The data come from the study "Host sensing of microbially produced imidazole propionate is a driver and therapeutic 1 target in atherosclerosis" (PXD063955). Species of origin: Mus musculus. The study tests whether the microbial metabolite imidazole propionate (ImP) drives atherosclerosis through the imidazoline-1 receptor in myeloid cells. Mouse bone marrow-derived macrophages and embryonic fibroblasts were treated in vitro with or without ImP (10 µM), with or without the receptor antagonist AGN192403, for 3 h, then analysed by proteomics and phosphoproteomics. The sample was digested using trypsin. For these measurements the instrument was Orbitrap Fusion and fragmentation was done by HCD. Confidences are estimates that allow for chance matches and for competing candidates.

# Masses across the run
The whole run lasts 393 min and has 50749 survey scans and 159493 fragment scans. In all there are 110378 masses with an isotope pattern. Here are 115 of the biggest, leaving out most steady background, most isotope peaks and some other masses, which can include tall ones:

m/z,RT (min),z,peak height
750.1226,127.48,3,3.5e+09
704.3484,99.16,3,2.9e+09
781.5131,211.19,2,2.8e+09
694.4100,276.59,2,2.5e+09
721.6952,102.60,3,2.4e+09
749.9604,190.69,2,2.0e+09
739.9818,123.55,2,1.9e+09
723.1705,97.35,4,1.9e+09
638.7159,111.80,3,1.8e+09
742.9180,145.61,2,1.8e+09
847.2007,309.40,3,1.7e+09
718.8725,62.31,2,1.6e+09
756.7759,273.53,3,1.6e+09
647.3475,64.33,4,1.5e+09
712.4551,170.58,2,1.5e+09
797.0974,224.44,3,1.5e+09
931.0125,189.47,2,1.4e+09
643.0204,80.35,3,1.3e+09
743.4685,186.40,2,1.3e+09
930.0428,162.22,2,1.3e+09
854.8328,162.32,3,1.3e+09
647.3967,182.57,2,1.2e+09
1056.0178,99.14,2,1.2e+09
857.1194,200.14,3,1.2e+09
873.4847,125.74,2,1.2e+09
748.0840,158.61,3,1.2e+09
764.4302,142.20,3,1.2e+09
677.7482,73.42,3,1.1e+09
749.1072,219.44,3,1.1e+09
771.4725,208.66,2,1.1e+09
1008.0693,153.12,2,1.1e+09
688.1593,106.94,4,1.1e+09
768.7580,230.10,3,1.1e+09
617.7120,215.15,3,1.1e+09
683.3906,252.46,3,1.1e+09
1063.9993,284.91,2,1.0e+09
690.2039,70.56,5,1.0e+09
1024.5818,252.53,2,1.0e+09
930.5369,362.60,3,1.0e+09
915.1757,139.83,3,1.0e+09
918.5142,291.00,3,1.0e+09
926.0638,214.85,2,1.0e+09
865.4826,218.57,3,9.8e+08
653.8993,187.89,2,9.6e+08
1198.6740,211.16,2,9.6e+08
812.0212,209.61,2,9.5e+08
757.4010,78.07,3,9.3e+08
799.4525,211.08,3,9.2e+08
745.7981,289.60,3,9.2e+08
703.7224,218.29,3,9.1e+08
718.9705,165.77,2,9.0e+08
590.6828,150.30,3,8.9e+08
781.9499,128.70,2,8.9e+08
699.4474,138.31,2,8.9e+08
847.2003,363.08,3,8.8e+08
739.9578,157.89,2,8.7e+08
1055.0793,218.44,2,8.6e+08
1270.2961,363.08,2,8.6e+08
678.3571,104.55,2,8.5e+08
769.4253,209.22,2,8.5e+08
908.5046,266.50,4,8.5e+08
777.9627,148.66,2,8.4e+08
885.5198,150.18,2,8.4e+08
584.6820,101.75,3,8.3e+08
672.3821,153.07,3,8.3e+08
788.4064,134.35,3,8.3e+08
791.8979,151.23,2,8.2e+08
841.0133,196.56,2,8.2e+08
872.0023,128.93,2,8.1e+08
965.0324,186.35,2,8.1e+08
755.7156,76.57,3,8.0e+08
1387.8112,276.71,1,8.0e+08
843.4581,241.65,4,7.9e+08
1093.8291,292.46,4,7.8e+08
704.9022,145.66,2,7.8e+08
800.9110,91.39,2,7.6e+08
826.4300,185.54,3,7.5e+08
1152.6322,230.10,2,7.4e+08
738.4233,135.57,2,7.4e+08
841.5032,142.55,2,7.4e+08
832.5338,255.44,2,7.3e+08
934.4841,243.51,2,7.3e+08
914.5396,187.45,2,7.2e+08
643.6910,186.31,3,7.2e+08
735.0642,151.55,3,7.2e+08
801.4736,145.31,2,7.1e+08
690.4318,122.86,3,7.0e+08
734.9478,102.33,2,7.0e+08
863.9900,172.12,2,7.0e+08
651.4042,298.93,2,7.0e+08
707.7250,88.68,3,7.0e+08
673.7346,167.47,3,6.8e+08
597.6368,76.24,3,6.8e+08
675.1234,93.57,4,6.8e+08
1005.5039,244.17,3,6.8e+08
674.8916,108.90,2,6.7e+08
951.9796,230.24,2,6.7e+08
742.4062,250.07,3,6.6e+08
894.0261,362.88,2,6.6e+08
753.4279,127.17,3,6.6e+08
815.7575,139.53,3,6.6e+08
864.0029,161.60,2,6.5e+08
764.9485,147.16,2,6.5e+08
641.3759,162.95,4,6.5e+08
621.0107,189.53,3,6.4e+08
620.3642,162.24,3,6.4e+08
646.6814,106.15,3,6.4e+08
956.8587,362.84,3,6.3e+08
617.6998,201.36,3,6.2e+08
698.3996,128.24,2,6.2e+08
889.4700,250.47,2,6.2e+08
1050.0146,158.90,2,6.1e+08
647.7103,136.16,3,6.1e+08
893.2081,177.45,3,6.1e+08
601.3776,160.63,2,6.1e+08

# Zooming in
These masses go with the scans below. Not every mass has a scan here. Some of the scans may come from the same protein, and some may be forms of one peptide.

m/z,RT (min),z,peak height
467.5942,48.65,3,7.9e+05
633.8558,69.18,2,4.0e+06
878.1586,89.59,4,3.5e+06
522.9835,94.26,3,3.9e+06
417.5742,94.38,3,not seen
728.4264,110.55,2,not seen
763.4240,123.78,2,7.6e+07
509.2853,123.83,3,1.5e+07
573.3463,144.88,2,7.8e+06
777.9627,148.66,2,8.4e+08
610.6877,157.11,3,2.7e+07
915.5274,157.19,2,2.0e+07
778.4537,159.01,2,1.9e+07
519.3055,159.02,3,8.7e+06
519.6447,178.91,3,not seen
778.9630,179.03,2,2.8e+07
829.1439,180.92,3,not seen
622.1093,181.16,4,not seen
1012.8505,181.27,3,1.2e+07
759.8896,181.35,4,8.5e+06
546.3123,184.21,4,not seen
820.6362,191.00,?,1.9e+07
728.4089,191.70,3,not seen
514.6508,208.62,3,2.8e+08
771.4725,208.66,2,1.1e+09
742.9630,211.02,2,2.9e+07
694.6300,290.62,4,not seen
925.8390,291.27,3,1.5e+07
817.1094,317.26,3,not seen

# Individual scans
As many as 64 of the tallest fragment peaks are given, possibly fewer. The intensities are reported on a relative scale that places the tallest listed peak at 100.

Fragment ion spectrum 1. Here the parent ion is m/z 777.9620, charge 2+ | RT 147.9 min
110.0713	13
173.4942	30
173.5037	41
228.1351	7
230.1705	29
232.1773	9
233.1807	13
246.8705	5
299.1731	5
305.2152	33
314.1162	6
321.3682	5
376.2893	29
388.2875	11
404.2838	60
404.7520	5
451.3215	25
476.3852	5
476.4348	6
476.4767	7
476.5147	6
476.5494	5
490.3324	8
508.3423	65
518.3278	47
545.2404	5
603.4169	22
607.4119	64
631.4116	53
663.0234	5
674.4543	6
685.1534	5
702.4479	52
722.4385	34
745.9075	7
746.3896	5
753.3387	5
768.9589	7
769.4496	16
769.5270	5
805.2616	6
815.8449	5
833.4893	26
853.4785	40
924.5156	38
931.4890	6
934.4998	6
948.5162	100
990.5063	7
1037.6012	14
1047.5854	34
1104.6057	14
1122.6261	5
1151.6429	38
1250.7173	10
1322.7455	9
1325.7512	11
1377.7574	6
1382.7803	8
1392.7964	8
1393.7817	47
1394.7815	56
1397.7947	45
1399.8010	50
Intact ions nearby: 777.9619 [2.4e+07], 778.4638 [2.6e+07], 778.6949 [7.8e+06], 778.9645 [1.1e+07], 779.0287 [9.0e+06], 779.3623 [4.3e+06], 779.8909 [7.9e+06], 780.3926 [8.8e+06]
Assigned peaks: 228.14 -> NL internal, 299.17 -> NLA internal, 305.22 -> whole tag, 376.29 -> a1, 404.28 -> b1, 451.32 -> y1, 490.33 -> a2, 508.34 -> y2, 518.33 -> b2, 603.42 -> a3, 607.41 -> y3, 631.41 -> b3, 674.45 -> a4, 702.45 -> b4, 722.44 -> y4, 768.96 -> p-H2O²⁺, 769.45 -> p-NH3²⁺, 833.49 -> b5, 853.48 -> y5, 924.52 -> y6, 931.49 -> b6-NH3, 948.52 -> b6, 1037.60 -> y7, 1047.59 -> b7, 1104.61 -> b8, 1151.64 -> y8
Suggested sequence: (+304.21)-VNLAMDVGK(+304.21)
Certainty: 0.99
Next best: none
Source protein: Pyruvate kinase PKM (Pkm, P52480)

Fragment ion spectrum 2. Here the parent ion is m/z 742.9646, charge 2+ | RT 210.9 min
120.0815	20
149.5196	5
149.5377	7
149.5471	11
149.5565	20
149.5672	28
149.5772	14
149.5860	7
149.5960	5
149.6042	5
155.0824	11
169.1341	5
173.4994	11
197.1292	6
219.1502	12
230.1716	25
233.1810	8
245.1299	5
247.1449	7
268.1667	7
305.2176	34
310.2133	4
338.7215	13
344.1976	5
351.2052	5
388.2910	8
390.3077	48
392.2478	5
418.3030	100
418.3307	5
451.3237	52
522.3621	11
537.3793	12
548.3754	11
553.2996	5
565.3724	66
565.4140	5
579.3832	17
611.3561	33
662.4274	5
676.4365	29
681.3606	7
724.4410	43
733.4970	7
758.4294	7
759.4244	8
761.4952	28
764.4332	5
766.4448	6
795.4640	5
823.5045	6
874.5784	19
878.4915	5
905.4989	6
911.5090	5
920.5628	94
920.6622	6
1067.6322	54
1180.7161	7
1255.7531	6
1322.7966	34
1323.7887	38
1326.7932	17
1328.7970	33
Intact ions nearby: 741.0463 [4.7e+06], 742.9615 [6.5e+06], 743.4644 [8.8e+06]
Assigned peaks: 120.08 -> F immonium, 169.13 -> PV-CO internal, 197.13 -> PV internal, 245.13 -> FP internal, 305.22 -> whole tag, 310.21 -> PVL internal, 344.20 -> FPV internal, 390.31 -> a1, 418.30 -> b1, 451.32 -> y1, 537.38 -> a2, 565.37 -> b2, 611.36 -> y2, 662.43 -> b3, 724.44 -> y3, 733.50 -> a4, 761.50 -> b4, 823.50 -> y4, 874.58 -> b5, 920.56 -> y5, 1067.63 -> y6
Suggested sequence: (+304.21)-IFPVLC(+57.02)K(+304.21)
Certainty: 0.99
Next best: none
Source protein: Pyruvate kinase PKM (Pkm, P52480)

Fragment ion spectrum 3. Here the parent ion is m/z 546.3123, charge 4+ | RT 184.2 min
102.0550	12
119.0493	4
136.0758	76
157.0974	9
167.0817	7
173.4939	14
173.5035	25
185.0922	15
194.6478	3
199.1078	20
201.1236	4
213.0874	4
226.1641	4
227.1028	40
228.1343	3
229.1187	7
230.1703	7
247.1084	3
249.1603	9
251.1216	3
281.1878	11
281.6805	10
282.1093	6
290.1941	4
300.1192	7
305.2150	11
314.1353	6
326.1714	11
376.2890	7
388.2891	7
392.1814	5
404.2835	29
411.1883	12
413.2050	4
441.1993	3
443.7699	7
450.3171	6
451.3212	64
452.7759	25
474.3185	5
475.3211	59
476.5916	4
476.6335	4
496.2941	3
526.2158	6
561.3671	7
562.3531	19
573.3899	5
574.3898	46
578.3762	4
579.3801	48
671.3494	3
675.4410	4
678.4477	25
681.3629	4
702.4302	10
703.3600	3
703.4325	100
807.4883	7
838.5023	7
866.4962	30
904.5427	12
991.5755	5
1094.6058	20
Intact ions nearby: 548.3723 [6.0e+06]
Assigned peaks: 102.06 -> E immonium, 136.08 -> Y immonium, 157.10 -> PS-CO internal, 167.08 -> PS-H2O internal, 185.09 -> PS internal, 199.11 -> PE-CO internal, 201.12 -> VE-CO internal, 213.09 -> DP internal, 226.16 -> y1²⁺, 227.10 -> PE internal, 228.13 -> VQ internal, 229.12 -> VE internal, 281.68 -> y2-NH3²⁺, 282.11 -> DPS-H2O internal, 290.19 -> y2²⁺, 300.12 -> DPS internal, 305.22 -> whole tag, 314.14 -> SPE internal, 326.17 -> LDP internal, 376.29 -> a1, 392.18 -> VEY internal, 404.28 -> b1, 411.19 -> PSPE internal, 413.21 -> LDPS internal, 443.77 -> y5-H2O²⁺, 451.32 -> y1, 452.78 -> y5²⁺, 475.32 -> b2, 496.29 -> y6²⁺, 561.37 -> y2-H2O, 562.35 -> y2-NH3, 574.39 -> b3, 579.38 -> y2, 675.44 -> a4, 678.45 -> y3, 703.43 -> b4, 807.49 -> y4, 838.50 -> a5, 866.50 -> b5, 904.54 -> y5, 991.58 -> y6, 1094.61 -> b7
Suggested sequence: (+304.21)-VAVEYLDPSPEVQK(+304.21)
Certainty: 0.99
Next best: none
Source protein: Mitotic checkpoint protein BUB3 (Bub3, Q9WVA3)

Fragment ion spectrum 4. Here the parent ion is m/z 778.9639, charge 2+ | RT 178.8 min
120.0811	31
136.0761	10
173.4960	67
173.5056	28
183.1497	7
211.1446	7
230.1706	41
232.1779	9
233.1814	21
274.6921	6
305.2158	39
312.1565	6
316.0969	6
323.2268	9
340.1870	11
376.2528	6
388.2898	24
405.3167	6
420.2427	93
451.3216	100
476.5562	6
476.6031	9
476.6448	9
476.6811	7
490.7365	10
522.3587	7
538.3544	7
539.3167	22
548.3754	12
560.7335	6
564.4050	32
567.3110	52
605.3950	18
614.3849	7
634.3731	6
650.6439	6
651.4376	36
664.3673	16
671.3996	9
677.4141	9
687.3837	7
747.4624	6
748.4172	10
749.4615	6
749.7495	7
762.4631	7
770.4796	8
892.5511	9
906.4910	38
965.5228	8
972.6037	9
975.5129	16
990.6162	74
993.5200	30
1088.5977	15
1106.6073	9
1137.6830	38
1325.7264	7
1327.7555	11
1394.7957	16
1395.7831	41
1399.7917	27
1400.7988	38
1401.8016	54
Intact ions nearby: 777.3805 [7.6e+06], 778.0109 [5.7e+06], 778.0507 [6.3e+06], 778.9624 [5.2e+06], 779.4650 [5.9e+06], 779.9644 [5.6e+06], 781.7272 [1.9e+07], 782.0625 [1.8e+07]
Assigned peaks: 120.08 -> F immonium, 183.15 -> PL-CO internal, 211.14 -> PL internal, 305.22 -> whole tag, 340.19 -> PLE internal, 420.24 -> b1, 451.32 -> y1, 539.32 -> a2, 564.41 -> y2, 567.31 -> b2, 651.44 -> y3, 664.37 -> b3, 762.46 -> y4-H2O, 906.49 -> b5, 965.52 -> a6, 972.60 -> y6-H2O, 975.51 -> b6-H2O, 990.62 -> y6, 993.52 -> b6, 1088.60 -> b7-H2O, 1106.61 -> b7, 1137.68 -> y7
Suggested sequence: (+304.21)-DFPLESIK(+304.21)
Certainty: 0.99
Next best: none
Source protein: Pinin (Pnn, O35691)

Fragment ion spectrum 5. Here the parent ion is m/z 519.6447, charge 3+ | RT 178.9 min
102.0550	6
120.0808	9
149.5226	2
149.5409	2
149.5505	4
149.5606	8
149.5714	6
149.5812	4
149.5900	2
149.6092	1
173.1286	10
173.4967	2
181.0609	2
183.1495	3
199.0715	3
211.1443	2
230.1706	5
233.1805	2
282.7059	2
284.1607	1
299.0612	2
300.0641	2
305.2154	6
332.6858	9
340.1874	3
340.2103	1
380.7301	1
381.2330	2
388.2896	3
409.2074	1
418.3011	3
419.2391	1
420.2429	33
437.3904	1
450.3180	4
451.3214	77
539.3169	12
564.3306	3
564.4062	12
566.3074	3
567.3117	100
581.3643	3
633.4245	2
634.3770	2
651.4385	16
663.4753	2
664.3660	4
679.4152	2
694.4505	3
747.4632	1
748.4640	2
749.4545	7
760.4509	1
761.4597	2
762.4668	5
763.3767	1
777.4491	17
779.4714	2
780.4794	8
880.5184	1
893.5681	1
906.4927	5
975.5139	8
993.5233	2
Same neutral mass as scan 4, in a different charge state and at about the same time. The peaks in common include that scan's b1, b2, b3, b5, b6, y1, y2 and y3.
Assigned peaks: 102.06 -> E immonium, 120.08 -> F immonium, 183.15 -> PL-CO internal, 211.14 -> PL internal, 282.71 -> y2²⁺, 305.22 -> whole tag, 340.19 -> PLE internal, 420.24 -> b1, 451.32 -> y1, 539.32 -> a2, 564.41 -> y2, 567.31 -> b2, 633.42 -> y3-H2O, 651.44 -> y3, 664.37 -> b3, 749.45 -> a4, 762.47 -> y4-H2O, 777.45 -> b4, 780.48 -> y4, 893.57 -> y5, 906.49 -> b5, 975.51 -> b6-H2O, 993.52 -> b6
Suggested sequence: (+304.21)-DFPLESIK(+304.21)
Certainty: 0.99
Next best: none
Source protein: Pinin (Pnn, O35691)

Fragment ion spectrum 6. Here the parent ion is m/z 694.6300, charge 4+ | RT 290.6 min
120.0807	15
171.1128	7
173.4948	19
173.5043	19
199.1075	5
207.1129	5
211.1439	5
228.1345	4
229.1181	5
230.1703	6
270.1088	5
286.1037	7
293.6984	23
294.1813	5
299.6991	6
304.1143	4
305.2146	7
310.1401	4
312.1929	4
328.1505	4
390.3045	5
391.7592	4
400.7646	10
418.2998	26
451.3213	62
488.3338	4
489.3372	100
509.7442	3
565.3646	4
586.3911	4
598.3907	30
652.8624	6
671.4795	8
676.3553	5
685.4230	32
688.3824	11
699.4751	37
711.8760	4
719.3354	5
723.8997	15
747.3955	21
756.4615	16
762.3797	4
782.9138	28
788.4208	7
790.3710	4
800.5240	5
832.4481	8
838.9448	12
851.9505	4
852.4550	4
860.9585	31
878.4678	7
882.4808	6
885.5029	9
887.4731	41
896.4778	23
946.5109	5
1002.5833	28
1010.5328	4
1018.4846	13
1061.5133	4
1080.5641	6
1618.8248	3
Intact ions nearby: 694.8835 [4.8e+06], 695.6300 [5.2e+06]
Assigned peaks: none made
Suggested sequence: not identified

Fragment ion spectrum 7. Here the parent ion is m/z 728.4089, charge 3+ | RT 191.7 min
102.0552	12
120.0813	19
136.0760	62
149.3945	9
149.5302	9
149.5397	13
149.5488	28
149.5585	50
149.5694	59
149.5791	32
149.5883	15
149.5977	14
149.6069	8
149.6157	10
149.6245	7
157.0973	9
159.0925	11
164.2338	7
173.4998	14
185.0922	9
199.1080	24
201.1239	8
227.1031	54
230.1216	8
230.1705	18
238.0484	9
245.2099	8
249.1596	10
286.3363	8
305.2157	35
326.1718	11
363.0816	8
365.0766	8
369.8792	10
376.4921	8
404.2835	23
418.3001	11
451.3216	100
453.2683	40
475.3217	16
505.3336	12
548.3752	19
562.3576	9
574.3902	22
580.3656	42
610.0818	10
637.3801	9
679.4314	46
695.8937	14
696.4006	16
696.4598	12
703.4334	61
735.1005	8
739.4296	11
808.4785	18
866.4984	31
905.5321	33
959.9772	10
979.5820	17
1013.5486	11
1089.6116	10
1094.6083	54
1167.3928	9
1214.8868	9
Against scan 3, this peptide measures about 0.98 Da heavier. Recurring here: scan 3's b1, b2, b3, b4, b5, b7 and y1. Moved by the same mass, divided by the ion's charge: scan 3's y2 to 580.37, y3 to 679.43, y4 to 808.48, y5 to 905.53, y5²⁺ to 453.27.
Assigned peaks: 102.06 -> E immonium, 136.08 -> Y immonium, 157.10 -> PS-CO internal, 185.09 -> PS internal, 199.11 -> PE-CO internal, 227.10 -> PE internal, 305.22 -> whole tag, 326.17 -> LDP internal, 404.28 -> b1, 451.32 -> y1, 453.27 -> y5²⁺, 475.32 -> b2, 562.36 -> y2-H2O, 574.39 -> b3, 580.37 -> y2, 679.43 -> y3, 703.43 -> b4, 808.48 -> y4, 866.50 -> b5, 905.53 -> y5, 979.58 -> b6, 1089.61 -> y7, 1094.61 -> b7
Suggested sequence: (+304.21)-VAVEYLDPSPEVQ(+0.98)K(+304.21)
Certainty: 0.99
Next best: none
Source protein: Mitotic checkpoint protein BUB3 (Bub3, Q9WVA3)

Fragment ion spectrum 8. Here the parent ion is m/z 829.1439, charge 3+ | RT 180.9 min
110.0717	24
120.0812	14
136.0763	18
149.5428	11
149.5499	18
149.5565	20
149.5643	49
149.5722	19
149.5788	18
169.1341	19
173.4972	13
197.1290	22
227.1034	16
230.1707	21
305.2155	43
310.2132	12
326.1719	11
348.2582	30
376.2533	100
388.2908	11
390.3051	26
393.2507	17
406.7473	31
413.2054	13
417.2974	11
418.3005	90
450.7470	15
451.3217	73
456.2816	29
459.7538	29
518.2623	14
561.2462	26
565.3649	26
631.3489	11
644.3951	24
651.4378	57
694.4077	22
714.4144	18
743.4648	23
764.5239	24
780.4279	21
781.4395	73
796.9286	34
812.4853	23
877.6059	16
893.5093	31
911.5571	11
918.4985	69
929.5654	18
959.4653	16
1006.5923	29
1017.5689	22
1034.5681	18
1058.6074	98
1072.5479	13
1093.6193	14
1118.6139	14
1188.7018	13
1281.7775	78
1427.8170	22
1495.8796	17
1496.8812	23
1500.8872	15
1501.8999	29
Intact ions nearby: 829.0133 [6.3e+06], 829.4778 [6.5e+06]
Assigned peaks: 110.07 -> H immonium, 169.13 -> PV-CO internal, 197.13 -> PV internal, 227.10 -> PE internal, 305.22 -> whole tag, 310.21 -> PVL internal, 326.17 -> PEV internal, 390.31 -> a1, 413.21 -> PEVS internal, 418.30 -> b1, 450.75 -> y5-H2O²⁺, 451.32 -> y1, 459.75 -> y5²⁺, 565.36 -> y2, 644.40 -> b3, 694.41 -> y3, 714.41 -> y10²⁺, 743.46 -> b4, 781.44 -> y4, 812.49 -> b5-H2O, 911.56 -> b6-H2O, 918.50 -> y5, 929.57 -> b6, 1017.57 -> y6, 1034.57 -> y16²⁺, 1058.61 -> b7, 1118.61 -> y7, 1427.82 -> y10
Suggested sequence: (+304.21)-LPEVSVEPVLTVHSENK(+304.21)
Certainty: 0.99
Next best: none
Source protein: Pinin (Pnn, O35691)

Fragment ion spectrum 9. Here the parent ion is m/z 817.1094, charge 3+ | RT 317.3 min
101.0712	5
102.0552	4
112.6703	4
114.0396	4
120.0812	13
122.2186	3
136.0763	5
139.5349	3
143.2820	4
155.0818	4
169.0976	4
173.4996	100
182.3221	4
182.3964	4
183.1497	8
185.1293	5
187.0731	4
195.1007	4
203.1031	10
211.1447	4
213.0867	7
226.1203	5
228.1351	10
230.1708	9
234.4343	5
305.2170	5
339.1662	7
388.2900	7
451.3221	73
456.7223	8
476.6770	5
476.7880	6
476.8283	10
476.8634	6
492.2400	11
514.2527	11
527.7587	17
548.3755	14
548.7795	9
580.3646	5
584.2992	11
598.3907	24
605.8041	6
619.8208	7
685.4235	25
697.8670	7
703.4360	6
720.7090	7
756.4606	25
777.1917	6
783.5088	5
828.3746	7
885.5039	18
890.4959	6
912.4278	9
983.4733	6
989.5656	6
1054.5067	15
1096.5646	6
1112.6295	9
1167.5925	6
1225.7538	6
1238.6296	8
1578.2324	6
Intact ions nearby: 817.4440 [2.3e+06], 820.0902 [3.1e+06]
Assigned peaks: 102.06 -> E immonium, 120.08 -> F immonium, 185.13 -> b2, 228.14 -> AVG internal, 305.22 -> whole tag, 451.32 -> y1, 514.25 -> PITSD internal, 598.39 -> y2, 685.42 -> y3, 756.46 -> y4, 885.50 -> y5, 1096.56 -> b11, 1112.63 -> y8, 1167.59 -> b12, 1238.63 -> b13
Suggested sequence: LAPITSDPTEAAAVGAVEASFK(+304.21)
Certainty: 0.90
Next best: none
Source protein: Pyruvate kinase PKM (Pkm, P52480)

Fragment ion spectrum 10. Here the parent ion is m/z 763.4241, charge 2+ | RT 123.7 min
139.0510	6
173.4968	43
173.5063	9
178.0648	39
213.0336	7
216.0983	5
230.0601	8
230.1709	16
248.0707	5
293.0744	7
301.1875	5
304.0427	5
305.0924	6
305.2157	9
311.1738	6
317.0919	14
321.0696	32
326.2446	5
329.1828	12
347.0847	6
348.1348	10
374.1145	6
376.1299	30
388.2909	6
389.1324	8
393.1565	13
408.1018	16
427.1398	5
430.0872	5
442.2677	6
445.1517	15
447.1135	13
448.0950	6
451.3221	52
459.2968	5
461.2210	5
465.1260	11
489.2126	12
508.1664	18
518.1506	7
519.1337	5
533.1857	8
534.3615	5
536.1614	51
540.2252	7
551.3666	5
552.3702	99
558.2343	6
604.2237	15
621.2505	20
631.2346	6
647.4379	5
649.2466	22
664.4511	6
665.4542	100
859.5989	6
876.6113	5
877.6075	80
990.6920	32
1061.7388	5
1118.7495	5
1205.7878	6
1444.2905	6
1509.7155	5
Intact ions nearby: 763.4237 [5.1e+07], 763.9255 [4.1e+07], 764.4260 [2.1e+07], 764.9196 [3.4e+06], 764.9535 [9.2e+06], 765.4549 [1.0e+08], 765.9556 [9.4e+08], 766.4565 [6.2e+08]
Assigned peaks: 216.10 -> SGA internal, 230.06 -> C(+57.02)S-H2O internal, 248.07 -> C(+57.02)S internal, 293.07 -> a2, 305.09 -> C(+57.02)SG internal, 305.22 -> whole tag, 321.07 -> b2, 326.24 -> IIV internal, 329.18 -> SGAI internal, 376.13 -> C(+57.02)SGA internal, 408.10 -> b3, 447.11 -> b4-H2O, 451.32 -> y1, 465.13 -> b4, 508.17 -> a5, 518.15 -> b5-H2O, 534.36 -> y2-H2O, 536.16 -> b5, 551.37 -> y8-NH3²⁺, 552.37 -> y2, 621.25 -> a6, 631.23 -> b6-H2O, 647.44 -> y3-H2O, 649.25 -> b6, 665.45 -> y3, 859.60 -> y5-H2O, 877.61 -> y5, 990.69 -> y6, 1061.74 -> y7, 1118.75 -> y8, 1205.79 -> y9
Suggested sequence: C(+57.02)C(+57.02)SGAIIVLTK(+304.21)
Certainty: 0.99
Next best: none
Source protein: Pyruvate kinase PKM (Pkm, P52480)

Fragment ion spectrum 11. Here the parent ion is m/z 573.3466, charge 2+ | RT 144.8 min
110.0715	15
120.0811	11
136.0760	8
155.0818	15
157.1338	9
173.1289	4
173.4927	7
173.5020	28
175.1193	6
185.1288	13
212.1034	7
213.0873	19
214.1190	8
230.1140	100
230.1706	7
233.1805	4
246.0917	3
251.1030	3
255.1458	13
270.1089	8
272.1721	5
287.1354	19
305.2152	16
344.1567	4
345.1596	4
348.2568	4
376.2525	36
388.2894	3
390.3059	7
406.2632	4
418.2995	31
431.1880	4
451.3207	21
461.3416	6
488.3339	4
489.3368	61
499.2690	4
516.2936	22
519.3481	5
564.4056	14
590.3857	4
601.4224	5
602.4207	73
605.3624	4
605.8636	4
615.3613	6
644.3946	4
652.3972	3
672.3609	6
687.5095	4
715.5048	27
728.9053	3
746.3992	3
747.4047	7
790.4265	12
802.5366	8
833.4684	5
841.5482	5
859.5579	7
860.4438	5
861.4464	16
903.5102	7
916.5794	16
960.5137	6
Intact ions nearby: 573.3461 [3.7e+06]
Assigned peaks: 212.10 -> y3-H2O, 230.11 -> y3, 287.14 -> y4, 305.22 -> whole tag, 344.16 -> y5, 390.31 -> a1, 418.30 -> b1, 431.19 -> y6, 602.42 -> b3, 687.51 -> a4, 715.50 -> b4, 802.54 -> b5, 841.55 -> b6-H2O, 859.56 -> b6, 916.58 -> b7
Suggested sequence: (+304.21)-LLALSGGPGG
Certainty: 0.70
Next best: (+304.21)-LLALSGPGGG (0.05)
The order of two neighbouring residues is in doubt.

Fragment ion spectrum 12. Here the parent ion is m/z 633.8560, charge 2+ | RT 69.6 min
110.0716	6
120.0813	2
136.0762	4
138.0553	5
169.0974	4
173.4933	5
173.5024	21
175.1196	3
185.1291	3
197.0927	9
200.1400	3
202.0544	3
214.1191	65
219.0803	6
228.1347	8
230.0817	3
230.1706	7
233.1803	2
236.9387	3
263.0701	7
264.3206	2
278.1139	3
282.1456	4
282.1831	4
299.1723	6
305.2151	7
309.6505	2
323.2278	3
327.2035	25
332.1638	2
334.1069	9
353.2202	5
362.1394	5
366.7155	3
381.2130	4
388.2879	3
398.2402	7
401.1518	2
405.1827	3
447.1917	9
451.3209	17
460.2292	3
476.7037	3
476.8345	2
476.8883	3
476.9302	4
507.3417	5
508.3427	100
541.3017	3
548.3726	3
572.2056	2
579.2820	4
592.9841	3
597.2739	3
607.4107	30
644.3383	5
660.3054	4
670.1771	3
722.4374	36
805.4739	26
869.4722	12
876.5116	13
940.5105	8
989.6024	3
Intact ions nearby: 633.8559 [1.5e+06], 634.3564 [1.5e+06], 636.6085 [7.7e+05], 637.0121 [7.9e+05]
Against scan 1, the neutral mass is about 288.21 Da lighter. Shared peaks include that scan's y1, y2, y3 and y4. Moved by the same mass: scan 1's b6 to 660.31.
Assigned peaks: 185.13 -> LA internal, 197.09 -> b2-NH3, 200.14 -> NL-CO internal, 214.12 -> b2, 219.08 -> AM(+15.99) internal, 228.13 -> NL internal, 263.07 -> M(+15.99)D internal, 299.17 -> NLA internal, 305.22 -> whole tag, 327.20 -> b3, 332.16 -> LAM(+15.99) internal, 334.11 -> AM(+15.99)D internal, 362.14 -> M(+15.99)DV internal, 381.21 -> b4-NH3, 398.24 -> b4, 447.19 -> LAM(+15.99)D internal, 451.32 -> y1, 508.34 -> y2, 607.41 -> y3, 660.31 -> b6, 722.44 -> y4, 805.47 -> y5-CH4SO, 869.47 -> y5, 876.51 -> y6-CH4SO, 940.51 -> y6, 989.60 -> y7-CH4SO
Suggested sequence: VNLAM(+15.99)DVGK(+304.21)
Certainty: 0.99
Next best: none
Source protein: Pyruvate kinase PKM (Pkm, P52480)

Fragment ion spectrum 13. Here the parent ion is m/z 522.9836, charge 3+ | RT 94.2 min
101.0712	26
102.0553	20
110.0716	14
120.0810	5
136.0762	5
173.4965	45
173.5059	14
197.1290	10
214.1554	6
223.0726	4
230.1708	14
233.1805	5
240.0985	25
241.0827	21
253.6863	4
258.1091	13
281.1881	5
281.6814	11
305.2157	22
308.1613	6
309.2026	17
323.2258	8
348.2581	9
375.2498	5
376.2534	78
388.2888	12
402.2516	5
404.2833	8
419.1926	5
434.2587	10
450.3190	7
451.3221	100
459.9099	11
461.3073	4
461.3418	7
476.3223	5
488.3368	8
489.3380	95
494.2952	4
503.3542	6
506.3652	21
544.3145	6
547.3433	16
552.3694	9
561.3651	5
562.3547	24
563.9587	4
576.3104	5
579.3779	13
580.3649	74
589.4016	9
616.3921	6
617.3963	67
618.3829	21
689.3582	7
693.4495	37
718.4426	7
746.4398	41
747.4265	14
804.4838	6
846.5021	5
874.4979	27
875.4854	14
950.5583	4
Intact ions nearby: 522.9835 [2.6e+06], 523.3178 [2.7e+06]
Assigned peaks: 101.07 -> Q immonium, 102.06 -> E immonium, 240.10 -> QE-H2O internal, 258.11 -> QE internal, 281.68 -> y2-H2O²⁺, 305.22 -> whole tag, 348.26 -> a1, 376.25 -> b1, 402.25 -> y4-H2O²⁺, 451.32 -> y1, 461.34 -> a2, 489.34 -> b2, 562.35 -> y2-H2O, 580.36 -> y2, 589.40 -> a3, 617.40 -> b3, 693.45 -> y3, 718.44 -> a4, 746.44 -> b4, 804.48 -> y4-NH3, 846.50 -> a5, 874.50 -> b5, 950.56 -> y5
Suggested sequence: (+304.21)-ALQEQLEK(+304.21)
Certainty: 0.99
Next best: none
Source protein: Pinin (Pnn, O35691)

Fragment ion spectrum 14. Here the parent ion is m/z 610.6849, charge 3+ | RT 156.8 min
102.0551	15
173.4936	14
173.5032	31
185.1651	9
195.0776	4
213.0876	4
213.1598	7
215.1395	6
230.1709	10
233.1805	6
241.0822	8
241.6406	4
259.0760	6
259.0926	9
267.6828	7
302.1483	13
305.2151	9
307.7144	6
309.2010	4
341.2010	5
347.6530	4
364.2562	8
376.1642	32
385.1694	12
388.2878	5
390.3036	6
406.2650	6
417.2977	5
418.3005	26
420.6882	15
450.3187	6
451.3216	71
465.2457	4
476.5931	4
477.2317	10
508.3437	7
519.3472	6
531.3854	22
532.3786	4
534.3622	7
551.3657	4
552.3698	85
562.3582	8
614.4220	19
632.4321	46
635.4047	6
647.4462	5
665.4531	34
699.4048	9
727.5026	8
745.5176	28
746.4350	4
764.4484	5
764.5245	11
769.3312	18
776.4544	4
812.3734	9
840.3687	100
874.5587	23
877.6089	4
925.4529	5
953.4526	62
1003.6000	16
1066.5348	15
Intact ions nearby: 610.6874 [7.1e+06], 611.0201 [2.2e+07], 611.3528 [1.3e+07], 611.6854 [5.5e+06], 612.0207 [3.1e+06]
Compared with scan 10, the neutral mass is about 304.20 Da heavier. Recurring here: scan 10's y1, y2, y3 and y5. Shifted by that mass: that scan's b4 to 769.33, b5 to 840.37, b6 to 953.45.
Assigned peaks: 185.17 -> IV-CO internal, 213.16 -> IV internal, 215.14 -> LT internal, 267.68 -> y2-H2O²⁺, 305.22 -> whole tag, 451.32 -> y1, 465.25 -> b1, 534.36 -> y2-H2O, 551.37 -> y8-NH3²⁺, 552.37 -> y2, 647.45 -> y3-H2O, 665.45 -> y3, 764.52 -> y4, 769.33 -> b4, 812.37 -> a5, 840.37 -> b5, 877.61 -> y5, 925.45 -> a6, 953.45 -> b6, 1066.53 -> b7
Suggested sequence: (+304.21)-C(+57.02)C(+57.02)SGAIIVLTK(+304.21)
Certainty: 0.99
Next best: none
Source protein: Pyruvate kinase PKM (Pkm, P52480)
Another precursor seems to contribute: (+304.21)-LITLEEEM(+15.99)TK(+304.21) [z=3] - 531.39 -> b2, 632.43 -> b3, 699.40 -> y3, 745.52 -> b4, 874.56 -> b5, 1003.60 -> b6

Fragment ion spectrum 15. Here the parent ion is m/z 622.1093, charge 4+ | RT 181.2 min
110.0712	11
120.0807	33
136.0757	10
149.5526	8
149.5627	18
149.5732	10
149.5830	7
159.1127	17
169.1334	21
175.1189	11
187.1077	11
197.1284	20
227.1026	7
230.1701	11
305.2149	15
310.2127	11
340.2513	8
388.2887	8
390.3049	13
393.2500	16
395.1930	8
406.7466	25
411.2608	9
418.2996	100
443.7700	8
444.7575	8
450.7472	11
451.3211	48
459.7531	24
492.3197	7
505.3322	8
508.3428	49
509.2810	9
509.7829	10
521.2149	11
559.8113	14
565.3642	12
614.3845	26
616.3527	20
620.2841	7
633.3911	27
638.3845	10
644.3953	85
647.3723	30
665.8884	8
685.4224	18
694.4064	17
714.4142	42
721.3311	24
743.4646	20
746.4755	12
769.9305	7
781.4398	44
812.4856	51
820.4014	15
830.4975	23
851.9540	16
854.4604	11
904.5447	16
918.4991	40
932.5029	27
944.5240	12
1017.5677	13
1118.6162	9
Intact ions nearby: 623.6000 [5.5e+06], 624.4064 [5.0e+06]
Same neutral mass as scan 8, at another charge and at about the same time. Recurring here: that scan's y2, y3, y4, y5, y5²⁺, y6, y7 and y10²⁺.
Assigned peaks: 110.07 -> H immonium, 159.11 -> VS-CO internal, 169.13 -> PV-CO internal, 187.11 -> VS internal, 197.13 -> PV internal, 227.10 -> PE internal, 305.21 -> whole tag, 310.21 -> PVL internal, 390.30 -> a1, 411.26 -> PVLT internal, 418.30 -> b1, 450.75 -> y5-H2O²⁺, 451.32 -> y1, 459.75 -> y5²⁺, 559.81 -> y7²⁺, 565.36 -> y2, 616.35 -> y8²⁺, 644.40 -> b3, 665.89 -> y9²⁺, 694.41 -> y3, 714.41 -> y10²⁺, 743.46 -> b4, 769.93 -> y11-H2O²⁺, 781.44 -> y4, 812.49 -> b5-H2O, 830.50 -> b5, 918.50 -> y5, 1017.57 -> y6, 1118.62 -> y7
Suggested sequence: (+304.21)-LPEVSVEPVLTVHSENK(+304.21)
Certainty: 0.99
Next best: none
Source protein: Pinin (Pnn, O35691)

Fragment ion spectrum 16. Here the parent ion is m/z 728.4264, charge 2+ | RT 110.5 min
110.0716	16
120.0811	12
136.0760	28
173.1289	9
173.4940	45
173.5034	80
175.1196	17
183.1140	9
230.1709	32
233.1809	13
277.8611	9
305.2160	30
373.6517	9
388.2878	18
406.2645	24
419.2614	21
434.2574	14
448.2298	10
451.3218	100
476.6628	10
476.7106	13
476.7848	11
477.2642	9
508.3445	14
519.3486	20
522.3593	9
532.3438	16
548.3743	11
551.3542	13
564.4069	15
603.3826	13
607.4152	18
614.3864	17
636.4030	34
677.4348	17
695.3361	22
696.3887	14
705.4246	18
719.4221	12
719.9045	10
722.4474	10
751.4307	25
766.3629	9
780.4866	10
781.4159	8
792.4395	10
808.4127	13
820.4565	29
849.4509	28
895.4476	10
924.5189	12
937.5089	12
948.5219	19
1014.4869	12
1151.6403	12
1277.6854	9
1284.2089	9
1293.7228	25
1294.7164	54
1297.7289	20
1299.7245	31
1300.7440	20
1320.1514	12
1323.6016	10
Compared with scan 1, the neutral mass is about 99.07 Da lighter. Shared peaks include that scan's y1, y2, y3, y4 and y6. Moved by the same mass: that scan's b2 to 419.26 (b1 here), b3 to 532.34 (b2 here), b4 to 603.38 (b3 here), b6 to 849.45 (b5 here), b7 to 948.52 (b6 here).
Assigned peaks: 305.22 -> whole tag, 419.26 -> b1, 451.32 -> y1, 508.34 -> y2, 532.34 -> b2, 603.38 -> b3, 607.42 -> y3, 719.42 -> p-H2O²⁺, 722.45 -> y4, 849.45 -> b5, 924.52 -> y6, 948.52 -> b6
Suggested sequence: (+304.21)-NLAMDVGK(+304.21)
Certainty: 0.99
Next best: none
Source protein: Pyruvate kinase PKM (Pkm, P52480)

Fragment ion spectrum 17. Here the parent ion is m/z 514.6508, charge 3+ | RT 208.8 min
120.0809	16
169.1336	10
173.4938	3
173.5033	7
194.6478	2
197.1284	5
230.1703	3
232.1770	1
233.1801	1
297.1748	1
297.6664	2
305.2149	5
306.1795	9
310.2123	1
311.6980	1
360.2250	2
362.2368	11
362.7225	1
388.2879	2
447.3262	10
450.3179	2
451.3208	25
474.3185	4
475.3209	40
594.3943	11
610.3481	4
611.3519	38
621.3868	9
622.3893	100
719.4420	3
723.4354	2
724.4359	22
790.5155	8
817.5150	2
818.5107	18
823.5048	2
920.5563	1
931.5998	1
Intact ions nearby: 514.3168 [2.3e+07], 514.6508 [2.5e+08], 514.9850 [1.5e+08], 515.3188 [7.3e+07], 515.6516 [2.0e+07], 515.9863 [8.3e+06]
Relative to scan 2, this peptide measures about 57.02 Da heavier. Shared peaks include scan 2's y1, y2, y3, y4 and y5. Moved by the same mass: that scan's b1 to 475.32 (b2 here), b2 to 622.39 (b3 here), b3 to 719.44 (b4 here), b4 to 818.51 (b5 here), b5 to 931.60 (b6 here).
Assigned peaks: 120.08 -> F immonium, 169.13 -> PV-CO internal, 197.13 -> PV internal, 297.67 -> y2-NH3²⁺, 305.21 -> whole tag, 306.18 -> y2²⁺, 310.21 -> PVL internal, 362.24 -> b1, 362.72 -> y3²⁺, 447.33 -> a2, 451.32 -> y1, 475.32 -> b2, 594.39 -> a3, 611.35 -> y2, 622.39 -> b3, 719.44 -> b4, 724.44 -> y3, 790.52 -> a5, 818.51 -> b5, 823.50 -> y4, 920.56 -> y5, 931.60 -> b6
Suggested sequence: (+304.21)-GIFPVLC(+57.02)K(+304.21)
Certainty: 0.99
Next best: none
Source protein: Pyruvate kinase PKM (Pkm, P52480)

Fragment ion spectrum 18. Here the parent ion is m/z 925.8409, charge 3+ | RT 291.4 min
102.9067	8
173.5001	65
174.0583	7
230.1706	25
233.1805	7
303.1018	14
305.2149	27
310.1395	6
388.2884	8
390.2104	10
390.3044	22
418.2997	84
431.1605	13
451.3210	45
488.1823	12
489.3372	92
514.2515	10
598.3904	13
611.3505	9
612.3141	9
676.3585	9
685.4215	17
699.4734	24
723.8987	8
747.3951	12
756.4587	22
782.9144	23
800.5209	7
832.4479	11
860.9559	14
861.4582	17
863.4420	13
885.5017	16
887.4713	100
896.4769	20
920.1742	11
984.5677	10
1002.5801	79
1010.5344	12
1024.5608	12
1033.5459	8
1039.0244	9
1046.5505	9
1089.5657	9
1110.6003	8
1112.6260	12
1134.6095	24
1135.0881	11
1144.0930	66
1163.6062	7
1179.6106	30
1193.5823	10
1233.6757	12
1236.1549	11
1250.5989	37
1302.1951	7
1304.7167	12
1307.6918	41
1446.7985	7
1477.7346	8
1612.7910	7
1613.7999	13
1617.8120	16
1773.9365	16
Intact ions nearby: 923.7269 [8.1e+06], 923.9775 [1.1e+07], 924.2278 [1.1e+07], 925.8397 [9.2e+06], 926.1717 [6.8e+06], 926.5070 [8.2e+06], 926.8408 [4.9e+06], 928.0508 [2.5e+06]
Assigned peaks: none made
Suggested sequence: unidentified

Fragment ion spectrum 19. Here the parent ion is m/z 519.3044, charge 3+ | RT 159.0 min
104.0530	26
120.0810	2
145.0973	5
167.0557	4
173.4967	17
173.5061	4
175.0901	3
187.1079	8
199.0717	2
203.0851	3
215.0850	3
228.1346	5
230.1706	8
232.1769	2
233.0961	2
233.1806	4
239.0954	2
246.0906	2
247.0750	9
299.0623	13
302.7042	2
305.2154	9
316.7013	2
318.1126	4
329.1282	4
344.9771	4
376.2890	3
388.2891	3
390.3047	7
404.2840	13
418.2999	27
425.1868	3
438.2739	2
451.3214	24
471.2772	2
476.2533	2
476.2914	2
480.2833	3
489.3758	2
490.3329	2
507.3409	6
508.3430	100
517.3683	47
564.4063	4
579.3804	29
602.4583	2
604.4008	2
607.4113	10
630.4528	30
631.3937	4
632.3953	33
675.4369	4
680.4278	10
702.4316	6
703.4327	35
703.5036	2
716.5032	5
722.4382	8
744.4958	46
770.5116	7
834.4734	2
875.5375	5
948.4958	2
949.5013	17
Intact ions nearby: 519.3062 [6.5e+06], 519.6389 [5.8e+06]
Against scan 1, this peptide measures about 0.98 Da heavier. Recurring here: that scan's b1, y1, y2, y3 and y4. Shifted by that mass: that scan's b3 to 632.40, b4 to 703.43, b5 to 834.47, b6 to 949.50.
Assigned peaks: 104.05 -> M immonium, 175.09 -> AM-CO internal, 203.09 -> AM internal, 247.08 -> MD internal, 305.22 -> whole tag, 318.11 -> AMD internal, 376.29 -> a1, 404.28 -> b1, 451.32 -> y1, 490.33 -> y2-H2O, 508.34 -> y2, 604.40 -> a3, 607.41 -> y3, 632.40 -> b3, 675.44 -> a4, 703.43 -> b4, 722.44 -> y4, 834.47 -> b5, 949.50 -> b6
Suggested sequence: (+304.21)-VN(+0.98)LAMDVGK(+304.21)
Certainty: 0.95
Next best: none
Source protein: Pyruvate kinase PKM (Pkm, P52480)

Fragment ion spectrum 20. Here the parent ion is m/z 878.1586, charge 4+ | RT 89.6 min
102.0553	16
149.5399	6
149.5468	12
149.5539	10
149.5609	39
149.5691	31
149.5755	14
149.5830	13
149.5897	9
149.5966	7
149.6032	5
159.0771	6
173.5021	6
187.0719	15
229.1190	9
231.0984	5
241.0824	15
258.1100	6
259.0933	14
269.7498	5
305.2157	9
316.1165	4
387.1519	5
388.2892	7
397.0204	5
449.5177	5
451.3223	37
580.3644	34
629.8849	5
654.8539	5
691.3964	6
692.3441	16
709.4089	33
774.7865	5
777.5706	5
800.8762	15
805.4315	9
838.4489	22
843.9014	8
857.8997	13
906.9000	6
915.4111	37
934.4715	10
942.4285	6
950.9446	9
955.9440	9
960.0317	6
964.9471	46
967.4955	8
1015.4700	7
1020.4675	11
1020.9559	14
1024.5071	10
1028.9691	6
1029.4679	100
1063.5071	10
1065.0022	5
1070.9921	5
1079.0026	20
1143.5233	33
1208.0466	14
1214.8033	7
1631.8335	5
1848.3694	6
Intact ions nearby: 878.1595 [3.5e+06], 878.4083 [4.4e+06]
Assigned peaks: 102.06 -> E immonium, 159.08 -> TG internal, 187.07 -> GE internal, 229.12 -> VE internal, 231.10 -> ET internal, 241.08 -> EE-H2O internal, 258.11 -> EAG internal, 259.09 -> EE internal, 305.22 -> whole tag, 316.12 -> GEE internal, 387.15 -> EEAG internal, 451.32 -> y1, 580.36 -> y2, 691.40 -> y3-H2O, 692.34 -> b3, 709.41 -> y3, 800.88 -> b11²⁺, 805.43 -> b4, 838.45 -> y4, 857.90 -> b12²⁺, 906.90 -> b13-NH3²⁺, 915.41 -> b13²⁺, 934.47 -> b5, 955.94 -> b14-H2O²⁺, 964.95 -> b14²⁺, 967.50 -> y5, 1015.47 -> y15-NH3²⁺, 1020.47 -> b15-H2O²⁺, 1020.96 -> b15-NH3²⁺, 1024.51 -> y6, 1029.47 -> b15²⁺, 1063.51 -> b6, 1079.00 -> b16²⁺, 1143.52 -> b17²⁺, 1208.05 -> b18²⁺
Suggested sequence: (+304.21)-EEELEETGNQHNDVEVEEAGEEEEK(+304.21)
Certainty: 0.99
Next best: none
Source protein: Pinin (Pnn, O35691)

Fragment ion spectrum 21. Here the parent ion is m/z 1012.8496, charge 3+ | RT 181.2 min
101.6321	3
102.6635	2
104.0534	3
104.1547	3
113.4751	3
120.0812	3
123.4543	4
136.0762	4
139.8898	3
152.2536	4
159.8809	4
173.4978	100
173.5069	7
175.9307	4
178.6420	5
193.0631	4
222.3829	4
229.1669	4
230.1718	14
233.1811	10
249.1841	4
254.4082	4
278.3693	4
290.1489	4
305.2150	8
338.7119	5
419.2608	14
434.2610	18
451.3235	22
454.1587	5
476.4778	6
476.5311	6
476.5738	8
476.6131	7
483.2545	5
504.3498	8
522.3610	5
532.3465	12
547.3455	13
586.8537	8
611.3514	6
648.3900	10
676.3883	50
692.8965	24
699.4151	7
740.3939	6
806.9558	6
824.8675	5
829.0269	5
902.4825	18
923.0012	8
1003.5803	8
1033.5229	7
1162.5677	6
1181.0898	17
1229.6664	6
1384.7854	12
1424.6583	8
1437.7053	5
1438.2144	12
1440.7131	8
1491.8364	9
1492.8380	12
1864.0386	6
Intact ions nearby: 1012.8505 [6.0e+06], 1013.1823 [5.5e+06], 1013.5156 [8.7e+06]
Assigned peaks: 104.05 -> M immonium, 120.08 -> F immonium, 305.22 -> whole tag, 434.26 -> b1, 451.32 -> y1, 547.35 -> b2, 586.85 -> y4²⁺, 611.35 -> y2, 648.39 -> a3, 676.39 -> b3, 692.90 -> y6²⁺, 740.39 -> y3, 806.96 -> y8²⁺, 902.48 -> b5, 1033.52 -> b6, 1162.57 -> b7, 1181.09 -> y14²⁺, 1384.79 -> y6, 1424.66 -> b9
Suggested sequence: (+304.21)-ELEPEMEFDVEPDK(+304.21)EC(+57.02)K(+304.21)
Certainty: 0.99
Next best: none
Source protein: Pinin (Pnn, O35691)

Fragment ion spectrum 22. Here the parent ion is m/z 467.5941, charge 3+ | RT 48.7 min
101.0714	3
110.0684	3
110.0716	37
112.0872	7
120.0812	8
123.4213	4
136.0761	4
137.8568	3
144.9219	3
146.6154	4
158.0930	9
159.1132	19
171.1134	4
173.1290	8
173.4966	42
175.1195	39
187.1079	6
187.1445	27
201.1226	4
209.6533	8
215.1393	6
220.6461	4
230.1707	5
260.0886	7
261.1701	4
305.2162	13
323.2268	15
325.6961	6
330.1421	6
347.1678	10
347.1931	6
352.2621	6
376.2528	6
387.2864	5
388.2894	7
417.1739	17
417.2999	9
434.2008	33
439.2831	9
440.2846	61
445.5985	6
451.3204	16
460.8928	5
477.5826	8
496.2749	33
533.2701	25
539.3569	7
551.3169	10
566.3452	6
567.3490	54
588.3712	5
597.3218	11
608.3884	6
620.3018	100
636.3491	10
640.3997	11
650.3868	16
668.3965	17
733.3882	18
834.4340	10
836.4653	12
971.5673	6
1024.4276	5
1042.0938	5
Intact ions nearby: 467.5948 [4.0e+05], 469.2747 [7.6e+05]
Assigned peaks: 112.09 -> R-NH3 immonium, 136.08 -> Y immonium, 158.09 -> y1-NH3, 159.11 -> SV-CO internal, 173.13 -> LS-CO internal, 175.12 -> y1, 187.11 -> SV internal, 187.14 -> TL-CO internal, 201.12 -> LS internal, 215.14 -> TL internal, 260.09 -> SGD internal, 305.22 -> whole tag, 330.14 -> y3-NH3, 347.17 -> y3, 417.17 -> y4-NH3, 434.20 -> y4, 533.27 -> y5, 539.36 -> a2, 567.35 -> b2, 620.30 -> y6, 640.40 -> a3, 650.39 -> b3-H2O, 668.40 -> b3, 733.39 -> y7, 834.43 -> y8
Suggested sequence: (+304.21)-VYTLSVSGDR
Certainty: 0.99
Next best: none
Source protein: Mitotic checkpoint protein BUB3 (Bub3, Q9WVA3)

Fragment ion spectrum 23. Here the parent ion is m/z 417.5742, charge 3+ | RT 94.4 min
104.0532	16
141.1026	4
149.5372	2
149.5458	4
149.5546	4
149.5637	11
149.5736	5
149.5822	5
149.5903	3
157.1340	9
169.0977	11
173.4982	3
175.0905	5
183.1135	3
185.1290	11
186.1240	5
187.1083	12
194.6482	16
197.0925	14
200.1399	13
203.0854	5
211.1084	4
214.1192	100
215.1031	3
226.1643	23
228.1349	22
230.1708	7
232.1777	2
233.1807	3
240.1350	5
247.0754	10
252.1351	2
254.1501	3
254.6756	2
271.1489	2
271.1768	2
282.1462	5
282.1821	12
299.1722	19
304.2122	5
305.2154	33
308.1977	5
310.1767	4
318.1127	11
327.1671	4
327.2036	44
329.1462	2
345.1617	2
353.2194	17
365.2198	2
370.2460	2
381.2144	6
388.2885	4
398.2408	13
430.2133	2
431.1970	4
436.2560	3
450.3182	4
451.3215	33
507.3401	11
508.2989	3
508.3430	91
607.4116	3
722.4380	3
Relative to scan 1, the neutral mass is about 304.21 Da lighter. The peaks in common include that scan's y1, y2, y3 and y4. Shifted by that mass: scan 1's b2 to 214.12, b3 to 327.20, b4 to 398.24.
Assigned peaks: 104.05 -> M immonium, 157.13 -> LA-CO internal, 175.09 -> AM-CO internal, 185.13 -> LA internal, 186.12 -> a2, 187.11 -> DV-CO internal, 197.09 -> b2-NH3, 200.14 -> NL-CO internal, 203.09 -> AM internal, 214.12 -> b2, 215.10 -> DV internal, 226.16 -> y1²⁺, 228.13 -> NL internal, 247.08 -> MD internal, 254.68 -> y2²⁺, 299.17 -> NLA internal, 304.21 -> y3²⁺, 305.22 -> whole tag, 310.18 -> b3-NH3, 318.11 -> AMD internal, 327.20 -> b3, 370.25 -> a4, 381.21 -> b4-NH3, 398.24 -> b4, 430.21 -> NLAM internal, 431.20 -> LAMD internal, 451.32 -> y1, 508.34 -> y2, 607.41 -> y3, 722.44 -> y4
Suggested sequence: VNLAMDVGK(+304.21)
Certainty: 0.99
Next best: none
Source protein: Pyruvate kinase PKM (Pkm, P52480)

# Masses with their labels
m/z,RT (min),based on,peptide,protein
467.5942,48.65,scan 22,(+304.21)-VYTLSVSGDR,Bub3
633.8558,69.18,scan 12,VNLAM(+15.99)DVGK(+304.21),Pkm
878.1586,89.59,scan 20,(+304.21)-EEELEETGNQHNDVEVEEAGEEEEK(+304.21),Pnn
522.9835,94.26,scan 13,(+304.21)-ALQEQLEK(+304.21),Pnn
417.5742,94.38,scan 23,VNLAMDVGK(+304.21),Pkm
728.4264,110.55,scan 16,(+304.21)-NLAMDVGK(+304.21),Pkm
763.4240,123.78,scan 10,C(+57.02)C(+57.02)SGAIIVLTK(+304.21),Pkm
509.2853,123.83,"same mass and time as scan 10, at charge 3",C(+57.02)C(+57.02)SGAIIVLTK(+304.21),Pkm
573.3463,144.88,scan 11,(+304.21)-LLALSGGPGG (uncertain),-
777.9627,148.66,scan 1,(+304.21)-VNLAMDVGK(+304.21),Pkm
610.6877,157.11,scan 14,(+304.21)-C(+57.02)C(+57.02)SGAIIVLTK(+304.21),Pkm
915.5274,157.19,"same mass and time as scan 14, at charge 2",(+304.21)-C(+57.02)C(+57.02)SGAIIVLTK(+304.21),Pkm
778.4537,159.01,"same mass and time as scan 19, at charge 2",(+304.21)-VN(+0.98)LAMDVGK(+304.21),Pkm
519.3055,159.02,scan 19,(+304.21)-VN(+0.98)LAMDVGK(+304.21),Pkm
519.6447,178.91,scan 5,(+304.21)-DFPLESIK(+304.21),Pnn
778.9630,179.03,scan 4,(+304.21)-DFPLESIK(+304.21),Pnn
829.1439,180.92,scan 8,(+304.21)-LPEVSVEPVLTVHSENK(+304.21),Pnn
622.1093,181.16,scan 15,(+304.21)-LPEVSVEPVLTVHSENK(+304.21),Pnn
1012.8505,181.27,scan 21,(+304.21)-ELEPEMEFDVEPDK(+304.21)EC(+57.02)K(+304.21),Pnn
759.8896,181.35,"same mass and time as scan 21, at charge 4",(+304.21)-ELEPEMEFDVEPDK(+304.21)EC(+57.02)K(+304.21),Pnn
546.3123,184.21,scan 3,(+304.21)-VAVEYLDPSPEVQK(+304.21),Bub3
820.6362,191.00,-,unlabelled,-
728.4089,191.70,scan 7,(+304.21)-VAVEYLDPSPEVQ(+0.98)K(+304.21),Bub3
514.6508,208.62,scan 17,(+304.21)-GIFPVLC(+57.02)K(+304.21),Pkm
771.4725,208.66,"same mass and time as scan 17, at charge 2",(+304.21)-GIFPVLC(+57.02)K(+304.21),Pkm
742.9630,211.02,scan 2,(+304.21)-IFPVLC(+57.02)K(+304.21),Pkm
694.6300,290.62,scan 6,unlabelled,-
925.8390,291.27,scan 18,unlabelled,-
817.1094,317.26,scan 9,LAPITSDPTEAAAVGAVEASFK(+304.21),Pkm

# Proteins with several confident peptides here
- Scans 1, 2, 9, 10, 12, 14, 16, 17, 19 and 23: 6 peptides of Pyruvate kinase PKM (Pkm, P52480). These scans cover residues 401-433, 468-475 and 490-498 of its 531 residues.
- Scans 3, 7 and 22: 2 peptides of Mitotic checkpoint protein BUB3 (Bub3, Q9WVA3). These scans cover residues 140-149 and 203-216 of its 326 residues.
- Scans 4, 5, 8, 13, 15, 20 and 21: 5 peptides of Pinin (Pnn, O35691). These scans cover residues 7-14, 315-339, 423-439 and 537-561 of its 725 residues.